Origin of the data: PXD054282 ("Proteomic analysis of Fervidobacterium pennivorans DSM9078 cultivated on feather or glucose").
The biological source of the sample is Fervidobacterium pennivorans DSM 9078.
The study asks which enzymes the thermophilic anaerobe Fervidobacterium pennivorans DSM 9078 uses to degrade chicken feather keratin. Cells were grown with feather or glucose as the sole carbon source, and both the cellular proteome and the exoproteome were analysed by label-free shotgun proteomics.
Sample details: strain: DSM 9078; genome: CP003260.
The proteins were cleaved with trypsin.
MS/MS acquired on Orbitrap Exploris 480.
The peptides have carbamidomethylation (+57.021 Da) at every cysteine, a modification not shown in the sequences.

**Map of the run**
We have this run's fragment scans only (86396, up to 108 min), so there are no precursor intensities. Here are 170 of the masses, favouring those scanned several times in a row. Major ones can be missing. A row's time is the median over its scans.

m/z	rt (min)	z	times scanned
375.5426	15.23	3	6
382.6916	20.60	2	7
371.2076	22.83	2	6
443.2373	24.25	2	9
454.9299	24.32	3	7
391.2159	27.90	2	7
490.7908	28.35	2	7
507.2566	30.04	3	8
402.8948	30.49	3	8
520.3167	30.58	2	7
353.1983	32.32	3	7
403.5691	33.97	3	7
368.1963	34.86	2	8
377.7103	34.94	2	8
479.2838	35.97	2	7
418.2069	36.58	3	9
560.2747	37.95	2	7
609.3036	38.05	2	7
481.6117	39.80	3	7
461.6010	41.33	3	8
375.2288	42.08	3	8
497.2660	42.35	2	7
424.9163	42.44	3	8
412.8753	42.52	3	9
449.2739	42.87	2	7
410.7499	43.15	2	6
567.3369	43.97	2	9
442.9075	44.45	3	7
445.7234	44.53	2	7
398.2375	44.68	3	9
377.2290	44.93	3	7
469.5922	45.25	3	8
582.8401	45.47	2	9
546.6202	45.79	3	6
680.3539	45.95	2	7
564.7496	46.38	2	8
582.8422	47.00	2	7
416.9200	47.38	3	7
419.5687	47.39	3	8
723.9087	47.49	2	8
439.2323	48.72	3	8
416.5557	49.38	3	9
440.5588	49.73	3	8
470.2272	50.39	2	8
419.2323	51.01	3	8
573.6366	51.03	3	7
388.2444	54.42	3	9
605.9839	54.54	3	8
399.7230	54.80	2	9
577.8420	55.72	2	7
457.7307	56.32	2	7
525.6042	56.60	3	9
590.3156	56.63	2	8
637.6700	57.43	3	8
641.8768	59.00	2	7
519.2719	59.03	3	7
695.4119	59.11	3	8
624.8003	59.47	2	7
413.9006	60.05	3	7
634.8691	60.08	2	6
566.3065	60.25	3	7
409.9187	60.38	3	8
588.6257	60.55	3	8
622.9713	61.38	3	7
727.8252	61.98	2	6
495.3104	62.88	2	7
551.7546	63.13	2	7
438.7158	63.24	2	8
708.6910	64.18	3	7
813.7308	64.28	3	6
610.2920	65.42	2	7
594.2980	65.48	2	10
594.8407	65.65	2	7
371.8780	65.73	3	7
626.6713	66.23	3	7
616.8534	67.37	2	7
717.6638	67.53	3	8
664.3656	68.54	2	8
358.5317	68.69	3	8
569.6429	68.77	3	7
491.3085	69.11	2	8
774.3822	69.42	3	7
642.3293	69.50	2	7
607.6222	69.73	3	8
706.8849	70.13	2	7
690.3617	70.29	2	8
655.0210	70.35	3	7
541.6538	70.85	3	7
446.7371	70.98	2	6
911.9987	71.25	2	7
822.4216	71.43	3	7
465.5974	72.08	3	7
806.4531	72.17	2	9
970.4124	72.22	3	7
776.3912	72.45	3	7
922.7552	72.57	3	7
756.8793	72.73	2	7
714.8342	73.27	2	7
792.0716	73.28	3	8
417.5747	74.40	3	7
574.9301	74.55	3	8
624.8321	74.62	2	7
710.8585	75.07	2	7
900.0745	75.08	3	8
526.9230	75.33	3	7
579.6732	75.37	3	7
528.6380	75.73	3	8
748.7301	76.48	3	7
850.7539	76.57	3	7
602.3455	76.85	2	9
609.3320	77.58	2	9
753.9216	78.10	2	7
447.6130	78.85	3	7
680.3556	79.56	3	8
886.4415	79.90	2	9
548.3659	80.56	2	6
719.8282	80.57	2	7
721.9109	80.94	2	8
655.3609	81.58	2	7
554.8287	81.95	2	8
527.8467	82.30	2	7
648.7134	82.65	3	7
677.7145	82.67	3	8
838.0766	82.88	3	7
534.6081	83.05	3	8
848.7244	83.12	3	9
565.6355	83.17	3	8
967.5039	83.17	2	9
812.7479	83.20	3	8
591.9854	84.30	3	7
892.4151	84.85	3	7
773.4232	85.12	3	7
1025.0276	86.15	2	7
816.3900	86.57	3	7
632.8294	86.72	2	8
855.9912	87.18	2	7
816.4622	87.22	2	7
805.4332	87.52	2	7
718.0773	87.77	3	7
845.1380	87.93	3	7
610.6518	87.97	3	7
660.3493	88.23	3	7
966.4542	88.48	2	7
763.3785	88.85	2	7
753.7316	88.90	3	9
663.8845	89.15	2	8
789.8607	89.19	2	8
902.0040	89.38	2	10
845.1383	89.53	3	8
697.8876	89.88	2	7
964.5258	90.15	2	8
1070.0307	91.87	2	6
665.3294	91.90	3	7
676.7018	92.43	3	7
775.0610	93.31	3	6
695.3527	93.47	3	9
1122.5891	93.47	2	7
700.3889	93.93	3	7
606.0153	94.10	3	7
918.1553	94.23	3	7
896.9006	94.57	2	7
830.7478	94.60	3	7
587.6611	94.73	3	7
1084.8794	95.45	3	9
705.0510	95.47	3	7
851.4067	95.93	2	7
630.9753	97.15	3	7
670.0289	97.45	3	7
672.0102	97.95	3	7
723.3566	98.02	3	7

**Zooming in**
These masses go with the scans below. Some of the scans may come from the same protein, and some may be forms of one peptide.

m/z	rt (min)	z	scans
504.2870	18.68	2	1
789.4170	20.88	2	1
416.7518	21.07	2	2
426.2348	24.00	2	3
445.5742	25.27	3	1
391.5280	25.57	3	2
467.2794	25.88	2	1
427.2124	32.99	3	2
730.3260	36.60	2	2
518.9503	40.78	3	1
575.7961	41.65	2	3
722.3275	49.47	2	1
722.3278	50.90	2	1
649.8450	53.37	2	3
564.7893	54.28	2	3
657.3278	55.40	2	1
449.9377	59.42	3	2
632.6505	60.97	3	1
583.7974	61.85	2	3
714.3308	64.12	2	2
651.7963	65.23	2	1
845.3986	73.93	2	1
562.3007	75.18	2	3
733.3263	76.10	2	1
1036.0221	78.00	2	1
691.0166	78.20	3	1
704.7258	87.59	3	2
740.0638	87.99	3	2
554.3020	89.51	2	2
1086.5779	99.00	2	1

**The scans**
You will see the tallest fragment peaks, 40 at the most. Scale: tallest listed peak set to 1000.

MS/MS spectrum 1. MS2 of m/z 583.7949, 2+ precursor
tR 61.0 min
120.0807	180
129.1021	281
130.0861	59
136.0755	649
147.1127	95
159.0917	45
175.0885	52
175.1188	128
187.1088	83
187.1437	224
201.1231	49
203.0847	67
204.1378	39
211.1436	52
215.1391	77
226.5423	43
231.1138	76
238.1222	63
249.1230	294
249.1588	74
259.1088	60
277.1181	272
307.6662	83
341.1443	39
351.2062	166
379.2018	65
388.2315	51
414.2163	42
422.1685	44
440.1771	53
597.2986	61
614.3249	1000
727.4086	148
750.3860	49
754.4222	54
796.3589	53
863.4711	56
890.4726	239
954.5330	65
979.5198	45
Proposed sequence: EFYIPENVR
Chance of being right: 99%
Protein: Flavin-dependent thymidylate synthase (thyX, H9UE68)
What each peak is:
- immonium F, 120.08
- immonium Y, 136.08
- y1, 175.12
- internal IP, 211.14
- a2, 249.12
- b2-H2O, 259.11
- b2, 277.12
- y5++, 307.67
- internal PEN, 341.14
- y3, 388.23
- b3-H2O, 422.17
- b3, 440.18
- y5-NH3, 597.30
- y5, 614.32
- y6, 727.41
- y7, 890.47

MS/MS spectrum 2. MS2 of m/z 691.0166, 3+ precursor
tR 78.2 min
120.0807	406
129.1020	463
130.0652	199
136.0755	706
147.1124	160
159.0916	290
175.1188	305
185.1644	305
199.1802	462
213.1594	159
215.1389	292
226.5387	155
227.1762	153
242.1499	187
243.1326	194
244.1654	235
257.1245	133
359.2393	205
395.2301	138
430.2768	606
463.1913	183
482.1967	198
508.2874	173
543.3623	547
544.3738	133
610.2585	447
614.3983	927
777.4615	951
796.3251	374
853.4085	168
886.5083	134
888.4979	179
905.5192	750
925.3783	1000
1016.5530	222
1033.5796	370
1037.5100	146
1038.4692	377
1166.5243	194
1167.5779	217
Proposed sequence: ADSHAQWEIQQYAIAIAR
Chance of being right: 99%
Protein: Flavin-dependent thymidylate synthase (thyX, H9UE68)
What each peak is:
- immonium Y, 136.08
- immonium W, 159.09
- y1, 175.12
- internal EI-CO, 215.14
- internal IQ, 242.15
- internal EI, 243.13
- internal QQ, 257.12
- y3, 359.24
- y4, 430.28
- b8++, 463.19
- b5, 482.20
- y5, 543.36
- b6, 610.26
- y6, 614.40
- y7, 777.46
- y8-NH3, 888.50
- y8, 905.52
- b8, 925.38
- y9-NH3, 1016.55
- y9, 1033.58
- b9, 1038.47
- b10, 1166.52

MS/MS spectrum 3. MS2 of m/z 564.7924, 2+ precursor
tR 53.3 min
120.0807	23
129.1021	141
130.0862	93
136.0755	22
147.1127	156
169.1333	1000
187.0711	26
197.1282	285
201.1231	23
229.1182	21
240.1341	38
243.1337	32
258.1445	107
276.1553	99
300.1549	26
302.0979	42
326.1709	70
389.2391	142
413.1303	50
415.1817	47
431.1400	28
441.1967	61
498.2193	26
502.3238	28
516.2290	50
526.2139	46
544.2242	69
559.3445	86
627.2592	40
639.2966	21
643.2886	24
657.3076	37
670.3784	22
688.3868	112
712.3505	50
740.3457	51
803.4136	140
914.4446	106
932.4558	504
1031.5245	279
Proposed sequence: PVEDEGLLEK
Chance of being right: 99%
Protein: Flavin-dependent thymidylate synthase (thyX, H9UE68)
What each peak is:
- y1-H2O, 129.10
- y1-NH3, 130.09
- y1, 147.11
- a2, 169.13
- internal EG, 187.07
- b2, 197.13
- internal VE-CO, 201.12
- internal VE, 229.12
- internal LE, 243.13
- y2-H2O, 258.14
- y2, 276.16
- internal EGL, 300.15
- internal DEG, 302.10
- b3, 326.17
- y3, 389.24
- internal DEGL, 415.18
- internal EDEG, 431.14
- b4, 441.20
- y4, 502.32
- y5, 559.34
- b6, 627.26
- y6-H2O, 670.38
- y6, 688.39
- a7, 712.35
- b7, 740.35
- y7, 803.41
- y8-H2O, 914.44
- y8, 932.46
- y9, 1031.52

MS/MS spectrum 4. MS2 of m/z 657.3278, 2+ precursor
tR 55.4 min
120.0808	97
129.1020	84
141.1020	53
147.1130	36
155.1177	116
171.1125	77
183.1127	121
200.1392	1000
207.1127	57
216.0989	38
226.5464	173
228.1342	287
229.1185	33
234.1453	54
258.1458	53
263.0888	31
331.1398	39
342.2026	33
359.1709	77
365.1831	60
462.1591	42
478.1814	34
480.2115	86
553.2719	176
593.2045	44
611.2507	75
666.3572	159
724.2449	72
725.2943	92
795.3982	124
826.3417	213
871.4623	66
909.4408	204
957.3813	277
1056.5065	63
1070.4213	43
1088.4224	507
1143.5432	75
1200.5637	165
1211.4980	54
Proposed sequence: IGSFNEISQRY
Chance of being right: 99%
Protein: Flavin-dependent thymidylate synthase (thyX, H9UE68)
What each peak is:
- immonium F, 120.08
- b2, 171.11
- b3, 258.15
- y4, 553.27
- y5, 666.36
- y6, 795.40
- y7, 909.44
- y8, 1056.51
- y9, 1143.54
- y10, 1200.56

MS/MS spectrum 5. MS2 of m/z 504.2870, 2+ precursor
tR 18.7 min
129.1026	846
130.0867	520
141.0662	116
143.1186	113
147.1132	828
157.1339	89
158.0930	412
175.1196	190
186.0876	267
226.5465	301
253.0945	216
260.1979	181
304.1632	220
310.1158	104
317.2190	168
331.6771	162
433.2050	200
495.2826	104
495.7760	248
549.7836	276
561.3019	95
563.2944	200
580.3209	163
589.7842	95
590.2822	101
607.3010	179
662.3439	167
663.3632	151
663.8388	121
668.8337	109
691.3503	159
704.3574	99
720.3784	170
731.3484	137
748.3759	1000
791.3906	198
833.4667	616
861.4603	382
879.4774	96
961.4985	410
Proposed sequence: RVSYGQGLK
Chance of being right: 95%
Protein: Flavin-dependent thymidylate synthase (thyX, H9UE68)
What each peak is:
- y1-H2O, 129.10
- y1-NH3, 130.09
- y1, 147.11
- internal GQ-CO, 158.09
- internal GQ, 186.09
- y2, 260.20
- y3, 317.22
- p-H2O++, 495.28
- p-NH3++, 495.78
- b5, 563.29
- a6, 663.36
- b6, 691.35
- a7, 720.38
- b7-NH3, 731.35
- b7, 748.38
- a8, 833.47
- b8, 861.46

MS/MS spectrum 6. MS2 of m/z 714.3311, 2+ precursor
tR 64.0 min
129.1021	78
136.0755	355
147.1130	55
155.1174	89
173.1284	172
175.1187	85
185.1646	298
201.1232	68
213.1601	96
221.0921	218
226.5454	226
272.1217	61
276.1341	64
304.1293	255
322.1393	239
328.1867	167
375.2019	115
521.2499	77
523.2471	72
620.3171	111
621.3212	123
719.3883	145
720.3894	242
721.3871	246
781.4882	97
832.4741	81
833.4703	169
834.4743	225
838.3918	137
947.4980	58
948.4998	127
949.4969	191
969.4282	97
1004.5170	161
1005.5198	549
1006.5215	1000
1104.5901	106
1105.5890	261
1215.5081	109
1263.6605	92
Proposed sequence: LVDMMGDDYAAVK
Chance of being right: 90%
Protein: Flavin-dependent thymidylate synthase (thyX, H9UE68)
What each peak is:
- y1-H2O, 129.10
- immonium Y, 136.08
- y1, 147.11
- a2, 185.16
- b2, 213.16
- b3, 328.19
- y8, 838.39
- y9, 969.43
- y11, 1215.51
Probably co-isolated: YGTVGDIVVCSVR (2+), giving y1 175.12, b2 221.09, b3 322.14, y4 521.25, y5 620.32, y6 719.39, y7 832.47, y8 947.50, y9 1004.52

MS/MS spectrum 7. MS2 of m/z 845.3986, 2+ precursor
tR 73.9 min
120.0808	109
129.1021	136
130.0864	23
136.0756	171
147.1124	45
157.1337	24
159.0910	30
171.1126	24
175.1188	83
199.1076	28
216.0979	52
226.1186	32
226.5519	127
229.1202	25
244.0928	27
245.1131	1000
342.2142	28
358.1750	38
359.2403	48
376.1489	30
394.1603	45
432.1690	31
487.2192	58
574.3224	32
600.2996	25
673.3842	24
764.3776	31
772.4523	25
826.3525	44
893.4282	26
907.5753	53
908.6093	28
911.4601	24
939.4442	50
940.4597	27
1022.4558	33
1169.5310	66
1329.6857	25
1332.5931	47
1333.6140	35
Proposed sequence: YTEIKEEEFYIPE
Chance of being right: 99%
Protein: Flavin-dependent thymidylate synthase (thyX, H9UE68)
What each peak is:
- immonium F, 120.08
- immonium Y, 136.08
- y2, 245.11
- b3-H2O, 376.15
- b3, 394.16
- b6, 764.38
- b7, 893.43
- b8, 1022.46
- b9, 1169.53
- b10, 1332.59

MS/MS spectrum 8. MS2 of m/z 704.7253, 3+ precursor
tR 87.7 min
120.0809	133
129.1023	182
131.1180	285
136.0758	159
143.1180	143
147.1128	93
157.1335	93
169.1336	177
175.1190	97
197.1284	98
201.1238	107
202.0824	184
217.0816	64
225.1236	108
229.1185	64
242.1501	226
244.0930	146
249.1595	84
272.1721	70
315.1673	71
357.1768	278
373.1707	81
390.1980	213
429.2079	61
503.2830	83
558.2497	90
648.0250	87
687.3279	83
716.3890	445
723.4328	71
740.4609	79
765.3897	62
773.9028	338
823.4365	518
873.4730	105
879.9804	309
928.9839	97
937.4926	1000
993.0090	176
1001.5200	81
Proposed sequence: AVPVEDEGLLEKVKDLMVK
Chance of being right: 60%
Protein: Flavin-dependent thymidylate synthase (thyX, H9UE68), if the peptide is right
What each peak is:
- y1-H2O, 129.10
- a2, 143.12
- y1, 147.11
- y17+++, 648.03
- y6-NH3, 716.39
- y15++, 873.47

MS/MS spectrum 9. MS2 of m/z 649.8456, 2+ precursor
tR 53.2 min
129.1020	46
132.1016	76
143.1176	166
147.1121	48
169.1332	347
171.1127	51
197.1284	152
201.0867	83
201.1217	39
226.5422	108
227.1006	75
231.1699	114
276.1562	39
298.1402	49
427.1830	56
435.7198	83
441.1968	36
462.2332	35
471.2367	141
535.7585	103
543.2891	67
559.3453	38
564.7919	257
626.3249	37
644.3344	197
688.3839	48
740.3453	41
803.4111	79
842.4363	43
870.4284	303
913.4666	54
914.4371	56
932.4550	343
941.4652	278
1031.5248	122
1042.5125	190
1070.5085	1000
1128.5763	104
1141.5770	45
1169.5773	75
Compared with scan 3, the neutral mass is about 170.11 Da heavier. Recurring here: that scan's y1, y2, y5, y6, y7, y8 and y9.
Proposed sequence: AVPVEDEGLLEK
Chance of being right: 99%
Protein: Flavin-dependent thymidylate synthase (thyX, H9UE68)
What each peak is:
- y1-H2O, 129.10
- a2, 143.12
- y1, 147.11
- b2, 171.11
- y2, 276.16
- internal PVED, 441.20
- y5, 559.35
- y10++, 564.79
- y6, 688.38
- b7, 740.35
- y7, 803.41
- y8-H2O, 914.44
- y8, 932.46
- y9, 1031.52
- y10, 1128.58

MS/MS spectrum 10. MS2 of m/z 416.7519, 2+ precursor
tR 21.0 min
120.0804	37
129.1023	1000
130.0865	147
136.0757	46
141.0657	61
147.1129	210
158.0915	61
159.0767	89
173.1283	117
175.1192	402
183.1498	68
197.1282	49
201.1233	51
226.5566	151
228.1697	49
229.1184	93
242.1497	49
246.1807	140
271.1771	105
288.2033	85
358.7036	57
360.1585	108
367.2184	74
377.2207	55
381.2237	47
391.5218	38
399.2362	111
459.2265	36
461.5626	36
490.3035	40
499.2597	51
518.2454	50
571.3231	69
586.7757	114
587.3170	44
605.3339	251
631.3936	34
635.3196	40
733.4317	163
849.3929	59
Proposed sequence: VKDLMVK
Chance of being right: 99%
Protein: Flavin-dependent thymidylate synthase (thyX, H9UE68)
What each peak is:
- y1-H2O, 129.10
- y1-NH3, 130.09
- y1, 147.11
- b2, 228.17
- y2, 246.18
- y6-NH3++, 358.70
- internal DLM, 360.16
- y6++, 367.22
- y3, 377.22
- internal DLMV, 459.23
- y4, 490.30
- b5, 587.32
- y5, 605.33
- y6, 733.43

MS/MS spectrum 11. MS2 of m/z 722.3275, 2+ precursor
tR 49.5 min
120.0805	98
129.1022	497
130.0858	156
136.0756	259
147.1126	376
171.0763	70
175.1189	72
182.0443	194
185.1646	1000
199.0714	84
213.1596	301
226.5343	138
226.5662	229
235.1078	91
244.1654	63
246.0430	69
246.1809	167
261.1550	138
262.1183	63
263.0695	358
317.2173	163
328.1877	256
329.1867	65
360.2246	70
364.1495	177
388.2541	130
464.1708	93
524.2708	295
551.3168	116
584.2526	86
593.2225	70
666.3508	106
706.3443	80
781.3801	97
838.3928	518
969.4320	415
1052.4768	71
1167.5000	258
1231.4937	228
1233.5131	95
Against scan 6, the neutral mass is about 15.99 Da heavier. Recurring here: scan 6's b2, b3, y1, y8 and y9. Moved by the same mass: that scan's y11 to 1231.49.
Proposed sequence: LVDM(ox)MGDDYAAVK
Chance of being right: 98%
Protein: Flavin-dependent thymidylate synthase (thyX, H9UE68)
What each peak is:
- y1-H2O, 129.10
- y1-NH3, 130.09
- immonium Y, 136.08
- y1, 147.11
- a2, 185.16
- b2, 213.16
- internal YA, 235.11
- y2, 246.18
- internal DM(ox), 263.07
- y3, 317.22
- b3, 328.19
- y4, 388.25
- y5, 551.32
- y6, 666.35
- y8, 838.39
- y9, 969.43
- y10-CH4SO, 1052.48
- y11-CH4SO, 1167.50
- y11, 1231.49

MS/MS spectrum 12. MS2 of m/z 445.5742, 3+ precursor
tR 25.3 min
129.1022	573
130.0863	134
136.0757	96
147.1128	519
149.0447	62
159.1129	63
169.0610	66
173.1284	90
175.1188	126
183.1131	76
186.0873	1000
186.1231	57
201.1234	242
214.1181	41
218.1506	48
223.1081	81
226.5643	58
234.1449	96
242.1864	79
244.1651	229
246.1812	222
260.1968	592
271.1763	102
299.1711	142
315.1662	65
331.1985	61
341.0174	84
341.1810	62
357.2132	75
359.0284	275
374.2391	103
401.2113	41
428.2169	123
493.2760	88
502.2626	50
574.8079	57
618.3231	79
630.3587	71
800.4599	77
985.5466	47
Proposed sequence: VSYGQGLKTPER
Chance of being right: 90%
Protein: Flavin-dependent thymidylate synthase (thyX, H9UE68)
What each peak is:
- immonium Y, 136.08
- a2, 159.11
- y1, 175.12
- y3, 401.21
- y9++, 493.28
- y4, 502.26
- y10++, 574.81
- y11++, 618.32
- y5, 630.36
- y7, 800.46
- y9, 985.55

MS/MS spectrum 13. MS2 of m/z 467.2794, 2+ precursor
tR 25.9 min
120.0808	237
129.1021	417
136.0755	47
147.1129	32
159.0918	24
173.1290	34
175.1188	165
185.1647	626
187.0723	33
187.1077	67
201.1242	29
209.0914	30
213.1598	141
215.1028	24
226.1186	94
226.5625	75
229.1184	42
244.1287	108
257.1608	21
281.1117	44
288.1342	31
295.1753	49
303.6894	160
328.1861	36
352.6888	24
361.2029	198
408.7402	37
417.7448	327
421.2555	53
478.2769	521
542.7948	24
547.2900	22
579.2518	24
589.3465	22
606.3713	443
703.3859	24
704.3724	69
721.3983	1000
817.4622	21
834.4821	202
Proposed sequence: VLDKGFVR
Chance of being right: 99%
Protein: Flavin-dependent thymidylate synthase (thyX, H9UE68)
What each peak is:
- immonium F, 120.08
- y1, 175.12
- a2, 185.16
- internal LD-CO, 201.12
- b2, 213.16
- internal LD, 229.12
- internal DK, 244.13
- y2-NH3, 257.16
- y5-NH3++, 295.18
- y5++, 303.69
- b3, 328.19
- y6-NH3++, 352.69
- y6++, 361.20
- y7-H2O++, 408.74
- y7++, 417.74
- y3, 421.26
- y4, 478.28
- y5-NH3, 589.35
- y5, 606.37
- y6-H2O, 703.39
- y6-NH3, 704.37
- y6, 721.40
- y7-NH3, 817.46
- y7, 834.48

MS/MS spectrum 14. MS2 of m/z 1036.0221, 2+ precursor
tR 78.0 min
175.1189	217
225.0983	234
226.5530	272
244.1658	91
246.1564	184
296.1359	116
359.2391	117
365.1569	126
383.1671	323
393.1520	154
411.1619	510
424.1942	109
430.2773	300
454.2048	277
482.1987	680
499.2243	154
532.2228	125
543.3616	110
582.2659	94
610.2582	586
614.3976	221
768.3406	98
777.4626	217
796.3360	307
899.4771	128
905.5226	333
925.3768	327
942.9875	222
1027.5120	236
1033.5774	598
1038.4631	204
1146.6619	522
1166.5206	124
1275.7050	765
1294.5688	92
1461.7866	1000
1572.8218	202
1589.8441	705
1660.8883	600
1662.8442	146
The same neutral mass as scan 2, at another charge and at about the same time. Shared peaks include that scan's y1, y3, y4, y5, y6, y7, y8 and y9.
Proposed sequence: ADSHAQWEIQQYAIAIAR
Chance of being right: 99%
Protein: Flavin-dependent thymidylate synthase (thyX, H9UE68)
What each peak is:
- y1, 175.12
- internal SH, 225.10
- y2, 246.16
- internal SHA, 296.14
- y3, 359.24
- a4, 383.17
- b4-H2O, 393.15
- b4, 411.16
- internal SHAQ, 424.19
- y4, 430.28
- a5, 454.20
- b5, 482.20
- y5, 543.36
- a6, 582.27
- b6, 610.26
- y6, 614.40
- a7, 768.34
- y7, 777.46
- b7, 796.34
- y15++, 899.48
- y8, 905.52
- b8, 925.38
- y16++, 942.99
- p-NH3++, 1027.51
- y9, 1033.58
- b9, 1038.46
- y10, 1146.66
- b10, 1166.52
- y11, 1275.71
- b11, 1294.57
- y12, 1461.79
- y13-NH3, 1572.82
- y13, 1589.84
- y14, 1660.89

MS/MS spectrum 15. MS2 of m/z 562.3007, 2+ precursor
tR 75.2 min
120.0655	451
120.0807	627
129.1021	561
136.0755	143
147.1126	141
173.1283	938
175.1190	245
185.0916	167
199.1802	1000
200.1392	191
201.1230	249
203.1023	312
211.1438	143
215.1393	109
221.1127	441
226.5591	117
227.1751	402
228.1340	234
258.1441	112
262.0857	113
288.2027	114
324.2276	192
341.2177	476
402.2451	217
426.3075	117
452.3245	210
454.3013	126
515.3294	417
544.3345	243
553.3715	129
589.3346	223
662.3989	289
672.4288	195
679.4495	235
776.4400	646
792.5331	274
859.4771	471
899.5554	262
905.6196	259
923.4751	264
Proposed sequence: SLM(ox)NFLNLR
Chance of being right: 99%
Protein: Flavin-dependent thymidylate synthase (thyX, H9UE68)
What each peak is:
- immonium F, 120.08
- a2, 173.13
- y1, 175.12
- b2, 201.12
- y2, 288.20
- internal LNL, 341.22
- y3, 402.25
- y4, 515.33
- y5, 662.40
- y6, 776.44
- y7-CH4SO, 859.48
- y7, 923.48

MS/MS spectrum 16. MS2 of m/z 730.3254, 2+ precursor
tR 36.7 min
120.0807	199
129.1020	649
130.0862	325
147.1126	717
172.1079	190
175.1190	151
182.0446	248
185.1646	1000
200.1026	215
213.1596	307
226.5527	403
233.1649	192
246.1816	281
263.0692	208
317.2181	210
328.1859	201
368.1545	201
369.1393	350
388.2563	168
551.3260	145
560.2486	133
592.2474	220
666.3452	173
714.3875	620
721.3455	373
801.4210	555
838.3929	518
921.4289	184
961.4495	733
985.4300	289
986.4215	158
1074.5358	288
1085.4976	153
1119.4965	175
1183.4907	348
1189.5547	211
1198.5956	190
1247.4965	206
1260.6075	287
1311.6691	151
Compared with scan 11, the neutral mass is about 16.00 Da heavier. Shared peaks include scan 11's b2, b3, y1, y2, y3, y4, y6 and y8. Moved by the same mass: scan 11's y9 to 985.43, y11 to 1247.50.
Proposed sequence: LVDM(ox)M(ox)GDDYAAVK
Chance of being right: 99%
Protein: Flavin-dependent thymidylate synthase (thyX, H9UE68)
What each peak is:
- y1-H2O, 129.10
- y1-NH3, 130.09
- y1, 147.11
- a2, 185.16
- b2, 213.16
- y2, 246.18
- y3, 317.22
- b3, 328.19
- y4, 388.26
- y6, 666.35
- y8, 838.39
- y9-CH4SO, 921.43
- y9, 985.43
- y11-CH4SO, 1183.49
- y11, 1247.50
Probably co-isolated: QAADLCSPSLNQR (2+), giving y1 175.12, b2 200.10, y6 714.39, y7 801.42, y8 961.45, y9 1074.54, y10 1189.55, y11 1260.61

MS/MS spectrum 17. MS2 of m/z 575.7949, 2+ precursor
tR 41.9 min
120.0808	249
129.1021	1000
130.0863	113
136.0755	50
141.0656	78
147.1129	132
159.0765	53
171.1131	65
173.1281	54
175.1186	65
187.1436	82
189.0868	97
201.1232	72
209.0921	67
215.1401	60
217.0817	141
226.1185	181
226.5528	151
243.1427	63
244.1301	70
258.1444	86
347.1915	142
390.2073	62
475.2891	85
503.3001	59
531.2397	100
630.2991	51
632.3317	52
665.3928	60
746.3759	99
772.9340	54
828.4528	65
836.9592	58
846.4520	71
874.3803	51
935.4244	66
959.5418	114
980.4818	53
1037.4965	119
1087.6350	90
Relative to scan 4, the neutral mass is about 163.07 Da lighter. Shared peaks include scan 4's b2 and b3. Shifted by that mass: scan 4's y4 to 390.21 (y3 here), y5 to 503.30 (y4 here), y6 to 632.33 (y5 here), y7 to 746.38 (y6 here), y9 to 980.48 (y8 here).
Proposed sequence: IGSFNEISQR
Chance of being right: 99%
Protein: Flavin-dependent thymidylate synthase (thyX, H9UE68)
What each peak is:
- immonium F, 120.08
- b2, 171.11
- y1, 175.12
- b3, 258.14
- y3, 390.21
- y4, 503.30
- b6-H2O, 630.30
- y5, 632.33
- y6, 746.38
- y8, 980.48
- y9, 1037.50

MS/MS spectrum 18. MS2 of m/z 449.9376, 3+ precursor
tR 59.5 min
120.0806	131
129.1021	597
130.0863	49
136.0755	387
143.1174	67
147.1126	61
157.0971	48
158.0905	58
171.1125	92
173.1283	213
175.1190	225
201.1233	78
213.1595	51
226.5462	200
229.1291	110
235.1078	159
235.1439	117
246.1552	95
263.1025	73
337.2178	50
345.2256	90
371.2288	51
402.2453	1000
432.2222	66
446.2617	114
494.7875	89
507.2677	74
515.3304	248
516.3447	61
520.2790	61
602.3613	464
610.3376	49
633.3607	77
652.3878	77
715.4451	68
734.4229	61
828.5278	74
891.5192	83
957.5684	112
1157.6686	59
Proposed sequence: VYKELLSLGVAR
Chance of being right: 99%
Protein: Flavin-dependent thymidylate synthase (thyX, H9UE68)
What each peak is:
- internal GV-CO, 129.10
- immonium Y, 136.08
- internal LG-CO, 143.12
- internal GV, 157.10
- y1-NH3, 158.09
- internal LG, 171.11
- internal LS-CO, 173.13
- y1, 175.12
- internal LS, 201.12
- y2-NH3, 229.13
- a2, 235.14
- y2, 246.16
- y3, 345.23
- internal KEL, 371.23
- y4, 402.25
- y5, 515.33
- b4, 520.28
- y6, 602.36
- b5, 633.36
- y7, 715.45
- y8, 828.53
- y9, 957.57

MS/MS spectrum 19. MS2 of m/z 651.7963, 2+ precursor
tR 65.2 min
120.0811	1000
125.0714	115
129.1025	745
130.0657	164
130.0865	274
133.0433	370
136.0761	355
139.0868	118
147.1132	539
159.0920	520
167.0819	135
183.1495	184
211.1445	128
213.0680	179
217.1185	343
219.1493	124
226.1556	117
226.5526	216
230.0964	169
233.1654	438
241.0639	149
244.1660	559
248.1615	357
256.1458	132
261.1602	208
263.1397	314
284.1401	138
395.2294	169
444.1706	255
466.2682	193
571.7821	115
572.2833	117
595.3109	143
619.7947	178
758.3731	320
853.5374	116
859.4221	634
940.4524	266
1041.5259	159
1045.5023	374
Proposed sequence: CPWTYEAFTK
Chance of being right: 99%
Protein: Flavin-dependent thymidylate synthase (thyX, H9UE68)
What each peak is:
- immonium F, 120.08
- y1-H2O, 129.10
- y1-NH3, 130.09
- a1, 133.04
- immonium Y, 136.08
- y1, 147.11
- immonium W, 159.09
- a2, 230.10
- y2, 248.16
- internal PW-CO, 256.15
- internal PW, 284.14
- y3, 395.23
- b3, 444.17
- y4, 466.27
- y9++, 571.78
- y9++ isotope, 572.28
- y5, 595.31
- y6, 758.37
- y7, 859.42
- y8, 1045.50

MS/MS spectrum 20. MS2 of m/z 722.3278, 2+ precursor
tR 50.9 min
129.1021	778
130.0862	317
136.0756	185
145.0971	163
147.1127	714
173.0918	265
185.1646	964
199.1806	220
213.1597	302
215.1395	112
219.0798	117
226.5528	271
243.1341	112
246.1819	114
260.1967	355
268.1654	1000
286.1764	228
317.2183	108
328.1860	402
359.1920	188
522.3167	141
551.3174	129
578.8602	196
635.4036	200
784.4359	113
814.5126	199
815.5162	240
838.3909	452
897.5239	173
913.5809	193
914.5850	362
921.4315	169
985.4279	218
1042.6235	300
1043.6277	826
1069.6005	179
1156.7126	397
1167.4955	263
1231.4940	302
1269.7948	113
The same precursor as scan 11. A modification may sit on another residue here, which would move the fragments between the two sites. Recurring here: that scan's b2, b3, y1, y2, y3, y5, y8 and y11.
Proposed sequence: LVDMM(ox)GDDYAAVK
Chance of being right: 98%
Protein: Flavin-dependent thymidylate synthase (thyX, H9UE68)
What each peak is:
- y1-H2O, 129.10
- y1-NH3, 130.09
- immonium Y, 136.08
- y1, 147.11
- a2, 185.16
- b2, 213.16
- y2, 246.18
- y3, 317.22
- b3, 328.19
- y5, 551.32
- y8, 838.39
- y9-CH4SO, 921.43
- y9, 985.43
- y11-CH4SO, 1167.50
- y11, 1231.49

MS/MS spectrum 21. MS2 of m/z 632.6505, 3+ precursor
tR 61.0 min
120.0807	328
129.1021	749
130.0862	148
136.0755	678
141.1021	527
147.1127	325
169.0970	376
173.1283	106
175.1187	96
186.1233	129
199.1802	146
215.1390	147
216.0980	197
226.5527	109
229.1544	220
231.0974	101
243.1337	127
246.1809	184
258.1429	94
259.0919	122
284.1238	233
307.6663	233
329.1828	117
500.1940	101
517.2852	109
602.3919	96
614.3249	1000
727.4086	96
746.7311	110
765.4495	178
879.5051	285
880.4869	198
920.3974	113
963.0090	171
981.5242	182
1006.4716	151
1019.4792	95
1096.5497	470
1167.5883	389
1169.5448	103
Compared with scan 1, this peptide measures about 729.35 Da heavier. The peaks in common include that scan's y1, y5, y5++ and y6. Shifted by that mass: scan 1's b2 to 1006.47 (b8 here), b3 to 1169.54 (b9 here).
Proposed sequence: TEIKEEEFYIPENVR
Chance of being right: 85%
Protein: Flavin-dependent thymidylate synthase (thyX, H9UE68)
What each peak is:
- immonium F, 120.08
- immonium Y, 136.08
- y1, 175.12
- b2, 231.10
- y5++, 307.67
- y5, 614.32
- y6, 727.41
- b8, 1006.47
- b9, 1169.54

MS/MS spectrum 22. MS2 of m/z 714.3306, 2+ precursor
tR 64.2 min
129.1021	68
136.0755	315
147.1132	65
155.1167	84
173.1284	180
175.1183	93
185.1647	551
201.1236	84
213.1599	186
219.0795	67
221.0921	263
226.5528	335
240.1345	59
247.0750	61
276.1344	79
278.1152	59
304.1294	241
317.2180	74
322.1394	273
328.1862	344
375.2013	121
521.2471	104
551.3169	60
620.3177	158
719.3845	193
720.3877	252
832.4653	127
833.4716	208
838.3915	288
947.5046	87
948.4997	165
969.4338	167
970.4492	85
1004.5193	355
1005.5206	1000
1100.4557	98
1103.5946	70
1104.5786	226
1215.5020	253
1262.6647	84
Same precursor as scan 6 and at about the same time. The peaks in common include that scan's b2, b3, y1, y8, y9 and y11.
Proposed sequence: LVDMMGDDYAAVK
Chance of being right: 99%
Protein: Flavin-dependent thymidylate synthase (thyX, H9UE68)
What each peak is:
- y1-H2O, 129.10
- immonium Y, 136.08
- y1, 147.11
- a2, 185.16
- b2, 213.16
- y3, 317.22
- b3, 328.19
- y5, 551.32
- y8, 838.39
- y9, 969.43
- y11, 1215.50
Probably co-isolated: YGTVGDIVVCSVR (2+), giving y1 175.12, b2 221.09, b3 322.14, y4 521.25, y5 620.32, y6 719.38, y7 832.47, y9 1004.52

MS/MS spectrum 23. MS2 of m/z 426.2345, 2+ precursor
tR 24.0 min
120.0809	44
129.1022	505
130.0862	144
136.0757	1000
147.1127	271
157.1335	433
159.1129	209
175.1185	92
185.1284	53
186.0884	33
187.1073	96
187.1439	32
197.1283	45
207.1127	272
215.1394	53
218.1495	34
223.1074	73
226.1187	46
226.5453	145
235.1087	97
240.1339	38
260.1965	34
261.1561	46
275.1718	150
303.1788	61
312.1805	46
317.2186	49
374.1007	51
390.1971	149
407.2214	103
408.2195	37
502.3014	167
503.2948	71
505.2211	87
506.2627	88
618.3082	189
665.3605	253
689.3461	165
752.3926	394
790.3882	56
Against scan 5, the neutral mass is about 156.10 Da lighter. Recurring here: scan 5's y1, y2 and y3.
Proposed sequence: VSYGQGLK
Chance of being right: 99%
Protein: Flavin-dependent thymidylate synthase (thyX, H9UE68)
What each peak is:
- y1-H2O, 129.10
- y1-NH3, 130.09
- immonium Y, 136.08
- y1, 147.11
- a2, 159.11
- internal GQ, 186.09
- b2, 187.11
- y2, 260.20
- y3, 317.22
- y5, 502.30
- y6, 665.36
- y7, 752.39

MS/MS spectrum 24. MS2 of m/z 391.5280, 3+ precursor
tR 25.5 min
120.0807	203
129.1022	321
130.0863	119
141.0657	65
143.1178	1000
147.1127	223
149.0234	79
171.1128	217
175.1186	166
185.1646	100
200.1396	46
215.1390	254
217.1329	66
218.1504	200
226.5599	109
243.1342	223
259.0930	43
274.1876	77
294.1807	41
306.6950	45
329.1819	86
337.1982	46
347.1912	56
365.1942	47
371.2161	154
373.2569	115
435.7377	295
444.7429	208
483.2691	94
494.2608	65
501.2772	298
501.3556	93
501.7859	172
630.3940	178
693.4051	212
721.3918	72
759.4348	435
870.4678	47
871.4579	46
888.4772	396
Proposed sequence: ANEHNLFEAK
Chance of being right: 99%
Protein: Flavin-dependent thymidylate synthase (thyX, H9UE68)
What each peak is:
- immonium F, 120.08
- y1-H2O, 129.10
- y1-NH3, 130.09
- y1, 147.11
- y2-H2O, 200.14
- y2, 218.15
- y3-H2O, 329.18
- y3, 347.19
- y4, 494.26
- y6, 721.39

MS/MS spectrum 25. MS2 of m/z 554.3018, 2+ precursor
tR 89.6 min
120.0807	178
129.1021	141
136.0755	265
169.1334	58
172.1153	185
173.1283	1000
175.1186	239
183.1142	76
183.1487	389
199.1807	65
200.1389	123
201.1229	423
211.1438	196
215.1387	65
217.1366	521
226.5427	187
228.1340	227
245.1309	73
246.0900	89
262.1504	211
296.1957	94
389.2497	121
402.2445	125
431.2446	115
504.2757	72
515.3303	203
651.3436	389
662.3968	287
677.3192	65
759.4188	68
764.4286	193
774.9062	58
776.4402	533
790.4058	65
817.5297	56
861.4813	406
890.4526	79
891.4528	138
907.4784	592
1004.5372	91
Compared with scan 15, this peptide measures about 16.00 Da lighter. Shared peaks include that scan's b2, y1, y3, y4, y5 and y6. Shifted by that mass: scan 15's y7 to 907.48.
Proposed sequence: SLMNFLNLR
Chance of being right: 99%
Protein: Flavin-dependent thymidylate synthase (thyX, H9UE68)
What each peak is:
- immonium F, 120.08
- a2, 173.13
- y1, 175.12
- b2-H2O, 183.11
- internal LN-CO, 200.14
- b2, 201.12
- internal LN, 228.13
- internal MN, 246.09
- y3, 402.24
- y4, 515.33
- y5, 662.40
- y6-NH3, 759.42
- y6, 776.44
- y7-NH3, 890.45
- y7, 907.48
Probably co-isolated: MIPLFDLTR (2+), giving b2 245.13, y3 389.25, y4 504.28, y5 651.34, y6 764.43, y7 861.48

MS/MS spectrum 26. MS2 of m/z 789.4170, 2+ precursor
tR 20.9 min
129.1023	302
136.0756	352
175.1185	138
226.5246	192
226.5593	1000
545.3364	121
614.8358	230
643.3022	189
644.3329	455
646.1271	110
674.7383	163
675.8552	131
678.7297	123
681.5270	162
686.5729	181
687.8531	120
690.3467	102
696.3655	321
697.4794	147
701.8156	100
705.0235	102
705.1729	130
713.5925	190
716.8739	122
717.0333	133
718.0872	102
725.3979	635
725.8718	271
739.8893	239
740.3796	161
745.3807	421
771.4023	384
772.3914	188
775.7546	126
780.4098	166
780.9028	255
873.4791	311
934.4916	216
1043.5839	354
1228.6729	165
Compared with scan 12, this peptide measures about 243.12 Da heavier. Shifted by that mass: that scan's y3 to 644.33 (y5 here), y4 to 745.38 (y6 here), y5 to 873.48 (y7 here), y7 to 1043.58 (y9 here), y9 to 1228.67 (y11 here).
Proposed sequence: VSYGQGLKTPERDK
Chance of being right: 99%
Protein: Flavin-dependent thymidylate synthase (thyX, H9UE68)
What each peak is:
- y1-H2O, 129.10
- immonium Y, 136.08
- y11++, 614.84
- y5, 644.33
- y12-NH3++, 687.85
- y12++, 696.37
- y13++, 739.89
- y6, 745.38
- p-H2O++, 780.41
- p-NH3++, 780.90
- y7, 873.48
- b9, 934.49
- y9, 1043.58
- y11, 1228.67

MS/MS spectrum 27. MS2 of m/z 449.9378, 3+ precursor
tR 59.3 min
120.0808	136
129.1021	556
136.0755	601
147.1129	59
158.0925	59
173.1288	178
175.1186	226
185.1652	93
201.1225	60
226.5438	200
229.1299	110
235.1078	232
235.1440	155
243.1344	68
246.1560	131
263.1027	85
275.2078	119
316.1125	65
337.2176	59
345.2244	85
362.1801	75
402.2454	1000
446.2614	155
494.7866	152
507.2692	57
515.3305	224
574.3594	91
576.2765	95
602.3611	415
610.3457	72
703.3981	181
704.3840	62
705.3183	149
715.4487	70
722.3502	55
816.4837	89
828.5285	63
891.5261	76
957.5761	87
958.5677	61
The same precursor as scan 18 and at about the same time. The peaks in common include that scan's y2, y3, y4, y5, y6, y7, y8 and y9.
Proposed sequence: VYKELLSLGVAR
Chance of being right: 99%
Protein: Flavin-dependent thymidylate synthase (thyX, H9UE68)
What each peak is:
- immonium Y, 136.08
- y1-NH3, 158.09
- internal LS-CO, 173.13
- y1, 175.12
- internal LS, 201.12
- y2-NH3, 229.13
- a2, 235.14
- internal EL, 243.13
- y2, 246.16
- y3, 345.22
- y4, 402.25
- y5, 515.33
- y6, 602.36
- y7, 715.45
- y8, 828.53
- y9, 957.58

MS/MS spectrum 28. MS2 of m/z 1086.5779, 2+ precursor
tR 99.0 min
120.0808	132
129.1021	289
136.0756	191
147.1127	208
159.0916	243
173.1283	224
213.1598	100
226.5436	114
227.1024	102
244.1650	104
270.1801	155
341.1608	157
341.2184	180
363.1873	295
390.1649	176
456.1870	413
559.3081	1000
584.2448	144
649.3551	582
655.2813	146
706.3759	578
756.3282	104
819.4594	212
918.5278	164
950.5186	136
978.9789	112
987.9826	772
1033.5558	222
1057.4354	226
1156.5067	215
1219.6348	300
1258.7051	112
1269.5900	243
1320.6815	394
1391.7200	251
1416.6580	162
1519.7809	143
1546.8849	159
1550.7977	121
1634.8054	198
Proposed sequence: IVLPLSTYTQFYWTVNAR
Chance of being right: 45%
Protein: Flavin-dependent thymidylate synthase (thyX, H9UE68), if the peptide is right
What each peak is:
- immonium F, 120.08
- immonium Y, 136.08
- immonium W, 159.09
- b2, 213.16

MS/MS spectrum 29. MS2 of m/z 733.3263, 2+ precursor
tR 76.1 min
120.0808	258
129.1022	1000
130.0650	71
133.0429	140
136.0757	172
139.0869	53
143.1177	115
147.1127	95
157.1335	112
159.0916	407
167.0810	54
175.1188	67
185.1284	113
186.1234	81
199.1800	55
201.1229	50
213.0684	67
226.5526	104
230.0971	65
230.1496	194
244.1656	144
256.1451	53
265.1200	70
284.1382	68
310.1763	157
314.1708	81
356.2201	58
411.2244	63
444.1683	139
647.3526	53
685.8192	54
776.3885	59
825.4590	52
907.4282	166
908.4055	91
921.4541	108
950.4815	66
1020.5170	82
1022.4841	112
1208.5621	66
Compared with scan 19, the neutral mass is about 163.06 Da heavier. Shared peaks include that scan's b3. Moved by the same mass: that scan's y1 to 310.18 (y2 here), y2 to 411.22 (y3 here), y7 to 1022.48 (y8 here), y8 to 1208.56 (y9 here).
Proposed sequence: CPWTYEAFTKY
Chance of being right: 65%
Protein: Flavin-dependent thymidylate synthase (thyX, H9UE68), if the peptide is right
What each peak is:
- immonium F, 120.08
- a1, 133.04
- immonium Y, 136.08
- immonium W, 159.09
- a2, 230.10
- y2, 310.18
- y3, 411.22
- b3, 444.17
- y8, 1022.48
- y9, 1208.56

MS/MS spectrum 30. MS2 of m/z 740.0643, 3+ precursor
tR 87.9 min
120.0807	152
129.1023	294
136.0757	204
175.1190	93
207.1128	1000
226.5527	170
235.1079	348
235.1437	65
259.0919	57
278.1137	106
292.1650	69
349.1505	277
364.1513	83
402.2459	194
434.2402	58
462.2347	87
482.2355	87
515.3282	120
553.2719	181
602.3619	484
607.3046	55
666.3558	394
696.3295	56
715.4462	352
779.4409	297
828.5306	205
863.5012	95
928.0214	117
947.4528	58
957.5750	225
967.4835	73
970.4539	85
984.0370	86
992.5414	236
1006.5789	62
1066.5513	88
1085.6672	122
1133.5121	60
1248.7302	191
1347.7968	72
Compared with scan 27, the neutral mass is about 870.38 Da heavier. Shared peaks include scan 27's y1, y4, y5, y6, y7, y8 and y9.
Proposed sequence: SFEESYKVYKELLSLGVAR
Chance of being right: 99%
Protein: Flavin-dependent thymidylate synthase (thyX, H9UE68)
What each peak is:
- immonium F, 120.08
- immonium Y, 136.08
- y1, 175.12
- a2, 207.11
- b2, 235.11
- internal EE, 259.09
- internal YK, 292.17
- b3, 364.15
- y4, 402.25
- y5, 515.33
- y6, 602.36
- y7, 715.45
- y8, 828.53
- y15++, 863.50
- y16++, 928.02
- y9, 957.58
- b8, 970.45
- y17-NH3++, 984.04
- y17++, 992.54
- y10, 1085.67
- b9, 1133.51
- y11, 1248.73
- y12, 1347.80
Probably co-isolated: GTIGTIHATDVM(ox)NLILAYSGR (3+), giving y4 482.24, y5 553.27, y6 666.36, y7 779.44, b10 967.48, b11 1066.55

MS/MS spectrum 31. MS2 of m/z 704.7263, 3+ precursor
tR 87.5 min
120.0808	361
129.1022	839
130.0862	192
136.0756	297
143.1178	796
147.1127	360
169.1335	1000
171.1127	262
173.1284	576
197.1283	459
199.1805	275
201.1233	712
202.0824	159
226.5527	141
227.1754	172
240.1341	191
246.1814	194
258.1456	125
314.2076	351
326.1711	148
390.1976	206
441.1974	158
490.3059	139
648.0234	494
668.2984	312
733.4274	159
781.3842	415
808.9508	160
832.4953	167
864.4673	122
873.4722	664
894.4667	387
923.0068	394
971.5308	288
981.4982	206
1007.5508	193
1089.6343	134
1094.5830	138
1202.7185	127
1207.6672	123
Relative to scan 9, the neutral mass is about 813.48 Da heavier. Shared peaks include scan 9's b2 and y1. Shifted by that mass, divided by the ion's charge: scan 9's y2 to 1089.63 (y9 here), y10++ to 971.53 (y17++ here).
Proposed sequence: AVPVEDEGLLEKVKDLMVK
Chance of being right: 99%
Protein: Flavin-dependent thymidylate synthase (thyX, H9UE68)
What each peak is:
- y1-H2O, 129.10
- y1-NH3, 130.09
- a2, 143.12
- y1, 147.11
- b2, 171.11
- y2, 246.18
- internal PVE, 326.17
- internal PVED, 441.20
- y4, 490.31
- y17+++, 648.02
- y6, 733.43
- y14++, 808.95
- y7, 832.50
- y15-H2O++, 864.47
- y15++, 873.47
- y16++, 923.01
- y17++, 971.53
- y9, 1089.63
- y10, 1202.72

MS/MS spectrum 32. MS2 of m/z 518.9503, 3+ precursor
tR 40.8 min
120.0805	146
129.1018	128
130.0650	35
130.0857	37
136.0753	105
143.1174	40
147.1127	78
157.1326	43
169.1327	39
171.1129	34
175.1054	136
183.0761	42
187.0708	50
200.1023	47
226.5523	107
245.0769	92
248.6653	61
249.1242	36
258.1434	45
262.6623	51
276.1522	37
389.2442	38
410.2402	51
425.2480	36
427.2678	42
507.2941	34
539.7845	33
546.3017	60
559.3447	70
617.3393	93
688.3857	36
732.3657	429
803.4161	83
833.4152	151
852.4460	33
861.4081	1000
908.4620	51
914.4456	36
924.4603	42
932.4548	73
Relative to scan 9, this peptide measures about 256.15 Da heavier. Recurring here: scan 9's y1, y2, y5, y6, y7 and y8. Shifted by that mass: that scan's b2 to 427.27 (b4 here).
Proposed sequence: QKAVPVEDEGLLEK
Chance of being right: 95%
Protein: Flavin-dependent thymidylate synthase (thyX, H9UE68)
What each peak is:
- b2-H2O++, 120.08
- y1-H2O, 129.10
- y1-NH3, 130.09
- y1, 147.11
- y2-H2O, 258.14
- b5++, 262.66
- y2, 276.15
- y3, 389.24
- b4-NH3, 410.24
- b4, 427.27
- b5-NH3, 507.29
- y5, 559.34
- y6, 688.39
- y7, 803.42
- y8-H2O, 914.45
- y8, 932.45

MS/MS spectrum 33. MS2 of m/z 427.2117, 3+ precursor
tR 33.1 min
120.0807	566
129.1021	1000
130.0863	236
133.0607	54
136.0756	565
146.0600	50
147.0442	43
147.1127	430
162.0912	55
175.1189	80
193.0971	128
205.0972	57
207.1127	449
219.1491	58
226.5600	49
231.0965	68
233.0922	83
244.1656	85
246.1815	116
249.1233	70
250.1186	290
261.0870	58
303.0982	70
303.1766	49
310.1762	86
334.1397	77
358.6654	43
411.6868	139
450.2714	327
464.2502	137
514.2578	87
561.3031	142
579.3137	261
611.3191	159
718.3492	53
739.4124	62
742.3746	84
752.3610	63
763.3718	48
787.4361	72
Proposed sequence: SFEESYKVYK
Chance of being right: 90%
Protein: Flavin-dependent thymidylate synthase (thyX, H9UE68)
What each peak is:
- immonium F, 120.08
- y1-H2O, 129.10
- y1-NH3, 130.09
- immonium Y, 136.08
- y1, 147.11
- a2, 207.11
- y2, 310.18
- y8-H2O++, 514.26
- y6, 787.44

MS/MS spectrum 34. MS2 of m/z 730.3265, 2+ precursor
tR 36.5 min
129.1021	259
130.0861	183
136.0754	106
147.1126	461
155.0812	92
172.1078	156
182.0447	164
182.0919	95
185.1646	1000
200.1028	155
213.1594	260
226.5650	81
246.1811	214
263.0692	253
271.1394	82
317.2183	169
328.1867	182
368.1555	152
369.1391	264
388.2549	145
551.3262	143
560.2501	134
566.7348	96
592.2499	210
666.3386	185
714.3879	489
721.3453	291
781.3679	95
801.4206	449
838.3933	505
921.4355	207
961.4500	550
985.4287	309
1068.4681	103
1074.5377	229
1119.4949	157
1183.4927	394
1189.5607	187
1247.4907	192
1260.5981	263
The same precursor as scan 16 and at about the same time. Shared peaks include scan 16's y1, y2, y3, y4, y6, y8, y9 and y11.
Proposed sequence: LVDM(ox)M(ox)GDDYAAVK
Chance of being right: 99%
Protein: Flavin-dependent thymidylate synthase (thyX, H9UE68)
What each peak is:
- y1-H2O, 129.10
- y1-NH3, 130.09
- immonium Y, 136.08
- y1, 147.11
- a2, 185.16
- b2, 213.16
- y2, 246.18
- internal DM(ox), 263.07
- y3, 317.22
- b3, 328.19
- y4, 388.25
- y10++, 566.73
- y6, 666.34
- y7, 781.37
- y8, 838.39
- y9-CH4SO, 921.44
- y9, 985.43
- y10-CH4SO, 1068.47
- y11-CH4SO, 1183.49
- y11, 1247.49
Probably co-isolated: QAADLCSPSLNQR (2+), giving b2 200.10, b3 271.14, y6 714.39, y7 801.42, y8 961.45, y9 1074.54, y10 1189.56, y11 1260.60

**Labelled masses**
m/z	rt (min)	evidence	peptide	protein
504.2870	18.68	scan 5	RVSYGQGLK	thyX
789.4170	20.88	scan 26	VSYGQGLKTPERDK	thyX
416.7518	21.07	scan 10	VKDLMVK	thyX
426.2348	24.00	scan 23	VSYGQGLK	thyX
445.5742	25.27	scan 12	VSYGQGLKTPER	thyX
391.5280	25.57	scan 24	ANEHNLFEAK	thyX
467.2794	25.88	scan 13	VLDKGFVR	thyX
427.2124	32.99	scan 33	SFEESYKVYK	thyX
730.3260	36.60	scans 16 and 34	LVDM(ox)M(ox)GDDYAAVK	thyX
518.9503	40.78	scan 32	QKAVPVEDEGLLEK	thyX
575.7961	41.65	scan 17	IGSFNEISQR	thyX
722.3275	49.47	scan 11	LVDM(ox)MGDDYAAVK	thyX
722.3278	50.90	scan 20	LVDMM(ox)GDDYAAVK	thyX
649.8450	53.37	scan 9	AVPVEDEGLLEK	thyX
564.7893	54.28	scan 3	PVEDEGLLEK	thyX
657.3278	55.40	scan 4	IGSFNEISQRY	thyX
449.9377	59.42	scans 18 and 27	VYKELLSLGVAR	thyX
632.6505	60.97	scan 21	TEIKEEEFYIPENVR	thyX
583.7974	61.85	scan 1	EFYIPENVR	thyX
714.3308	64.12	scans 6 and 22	LVDMMGDDYAAVK	thyX
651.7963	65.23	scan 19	CPWTYEAFTK	thyX
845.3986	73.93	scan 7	YTEIKEEEFYIPE	thyX
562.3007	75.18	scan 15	SLM(ox)NFLNLR	thyX
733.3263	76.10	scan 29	CPWTYEAFTKY (uncertain)	thyX, if the peptide is right
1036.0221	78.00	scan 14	ADSHAQWEIQQYAIAIAR	thyX
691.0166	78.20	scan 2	ADSHAQWEIQQYAIAIAR	thyX
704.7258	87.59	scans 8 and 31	AVPVEDEGLLEKVKDLMVK	thyX
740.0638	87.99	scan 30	SFEESYKVYKELLSLGVAR	thyX
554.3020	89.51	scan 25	SLMNFLNLR	thyX
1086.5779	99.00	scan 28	IVLPLSTYTQFYWTVNAR (only a guess)	thyX, if the peptide is right

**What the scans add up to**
- Scans 1, 2, 3, 4, 5, 6, 7, 9, 10, 11, 12, 13, 14, 15, 16, 17, 18, 19, 20, 21, 22, 23, 24, 25, 26, 27, 30, 31, 32, 33 and 34: 23 peptides of Flavin-dependent thymidylate synthase (thyX, H9UE68). These scans cover residues 13-43, 46-60, 99-124, 132-171, 194-220 and 226-235 of its 245 residues. Scans 8, 28 and 29 may belong here too.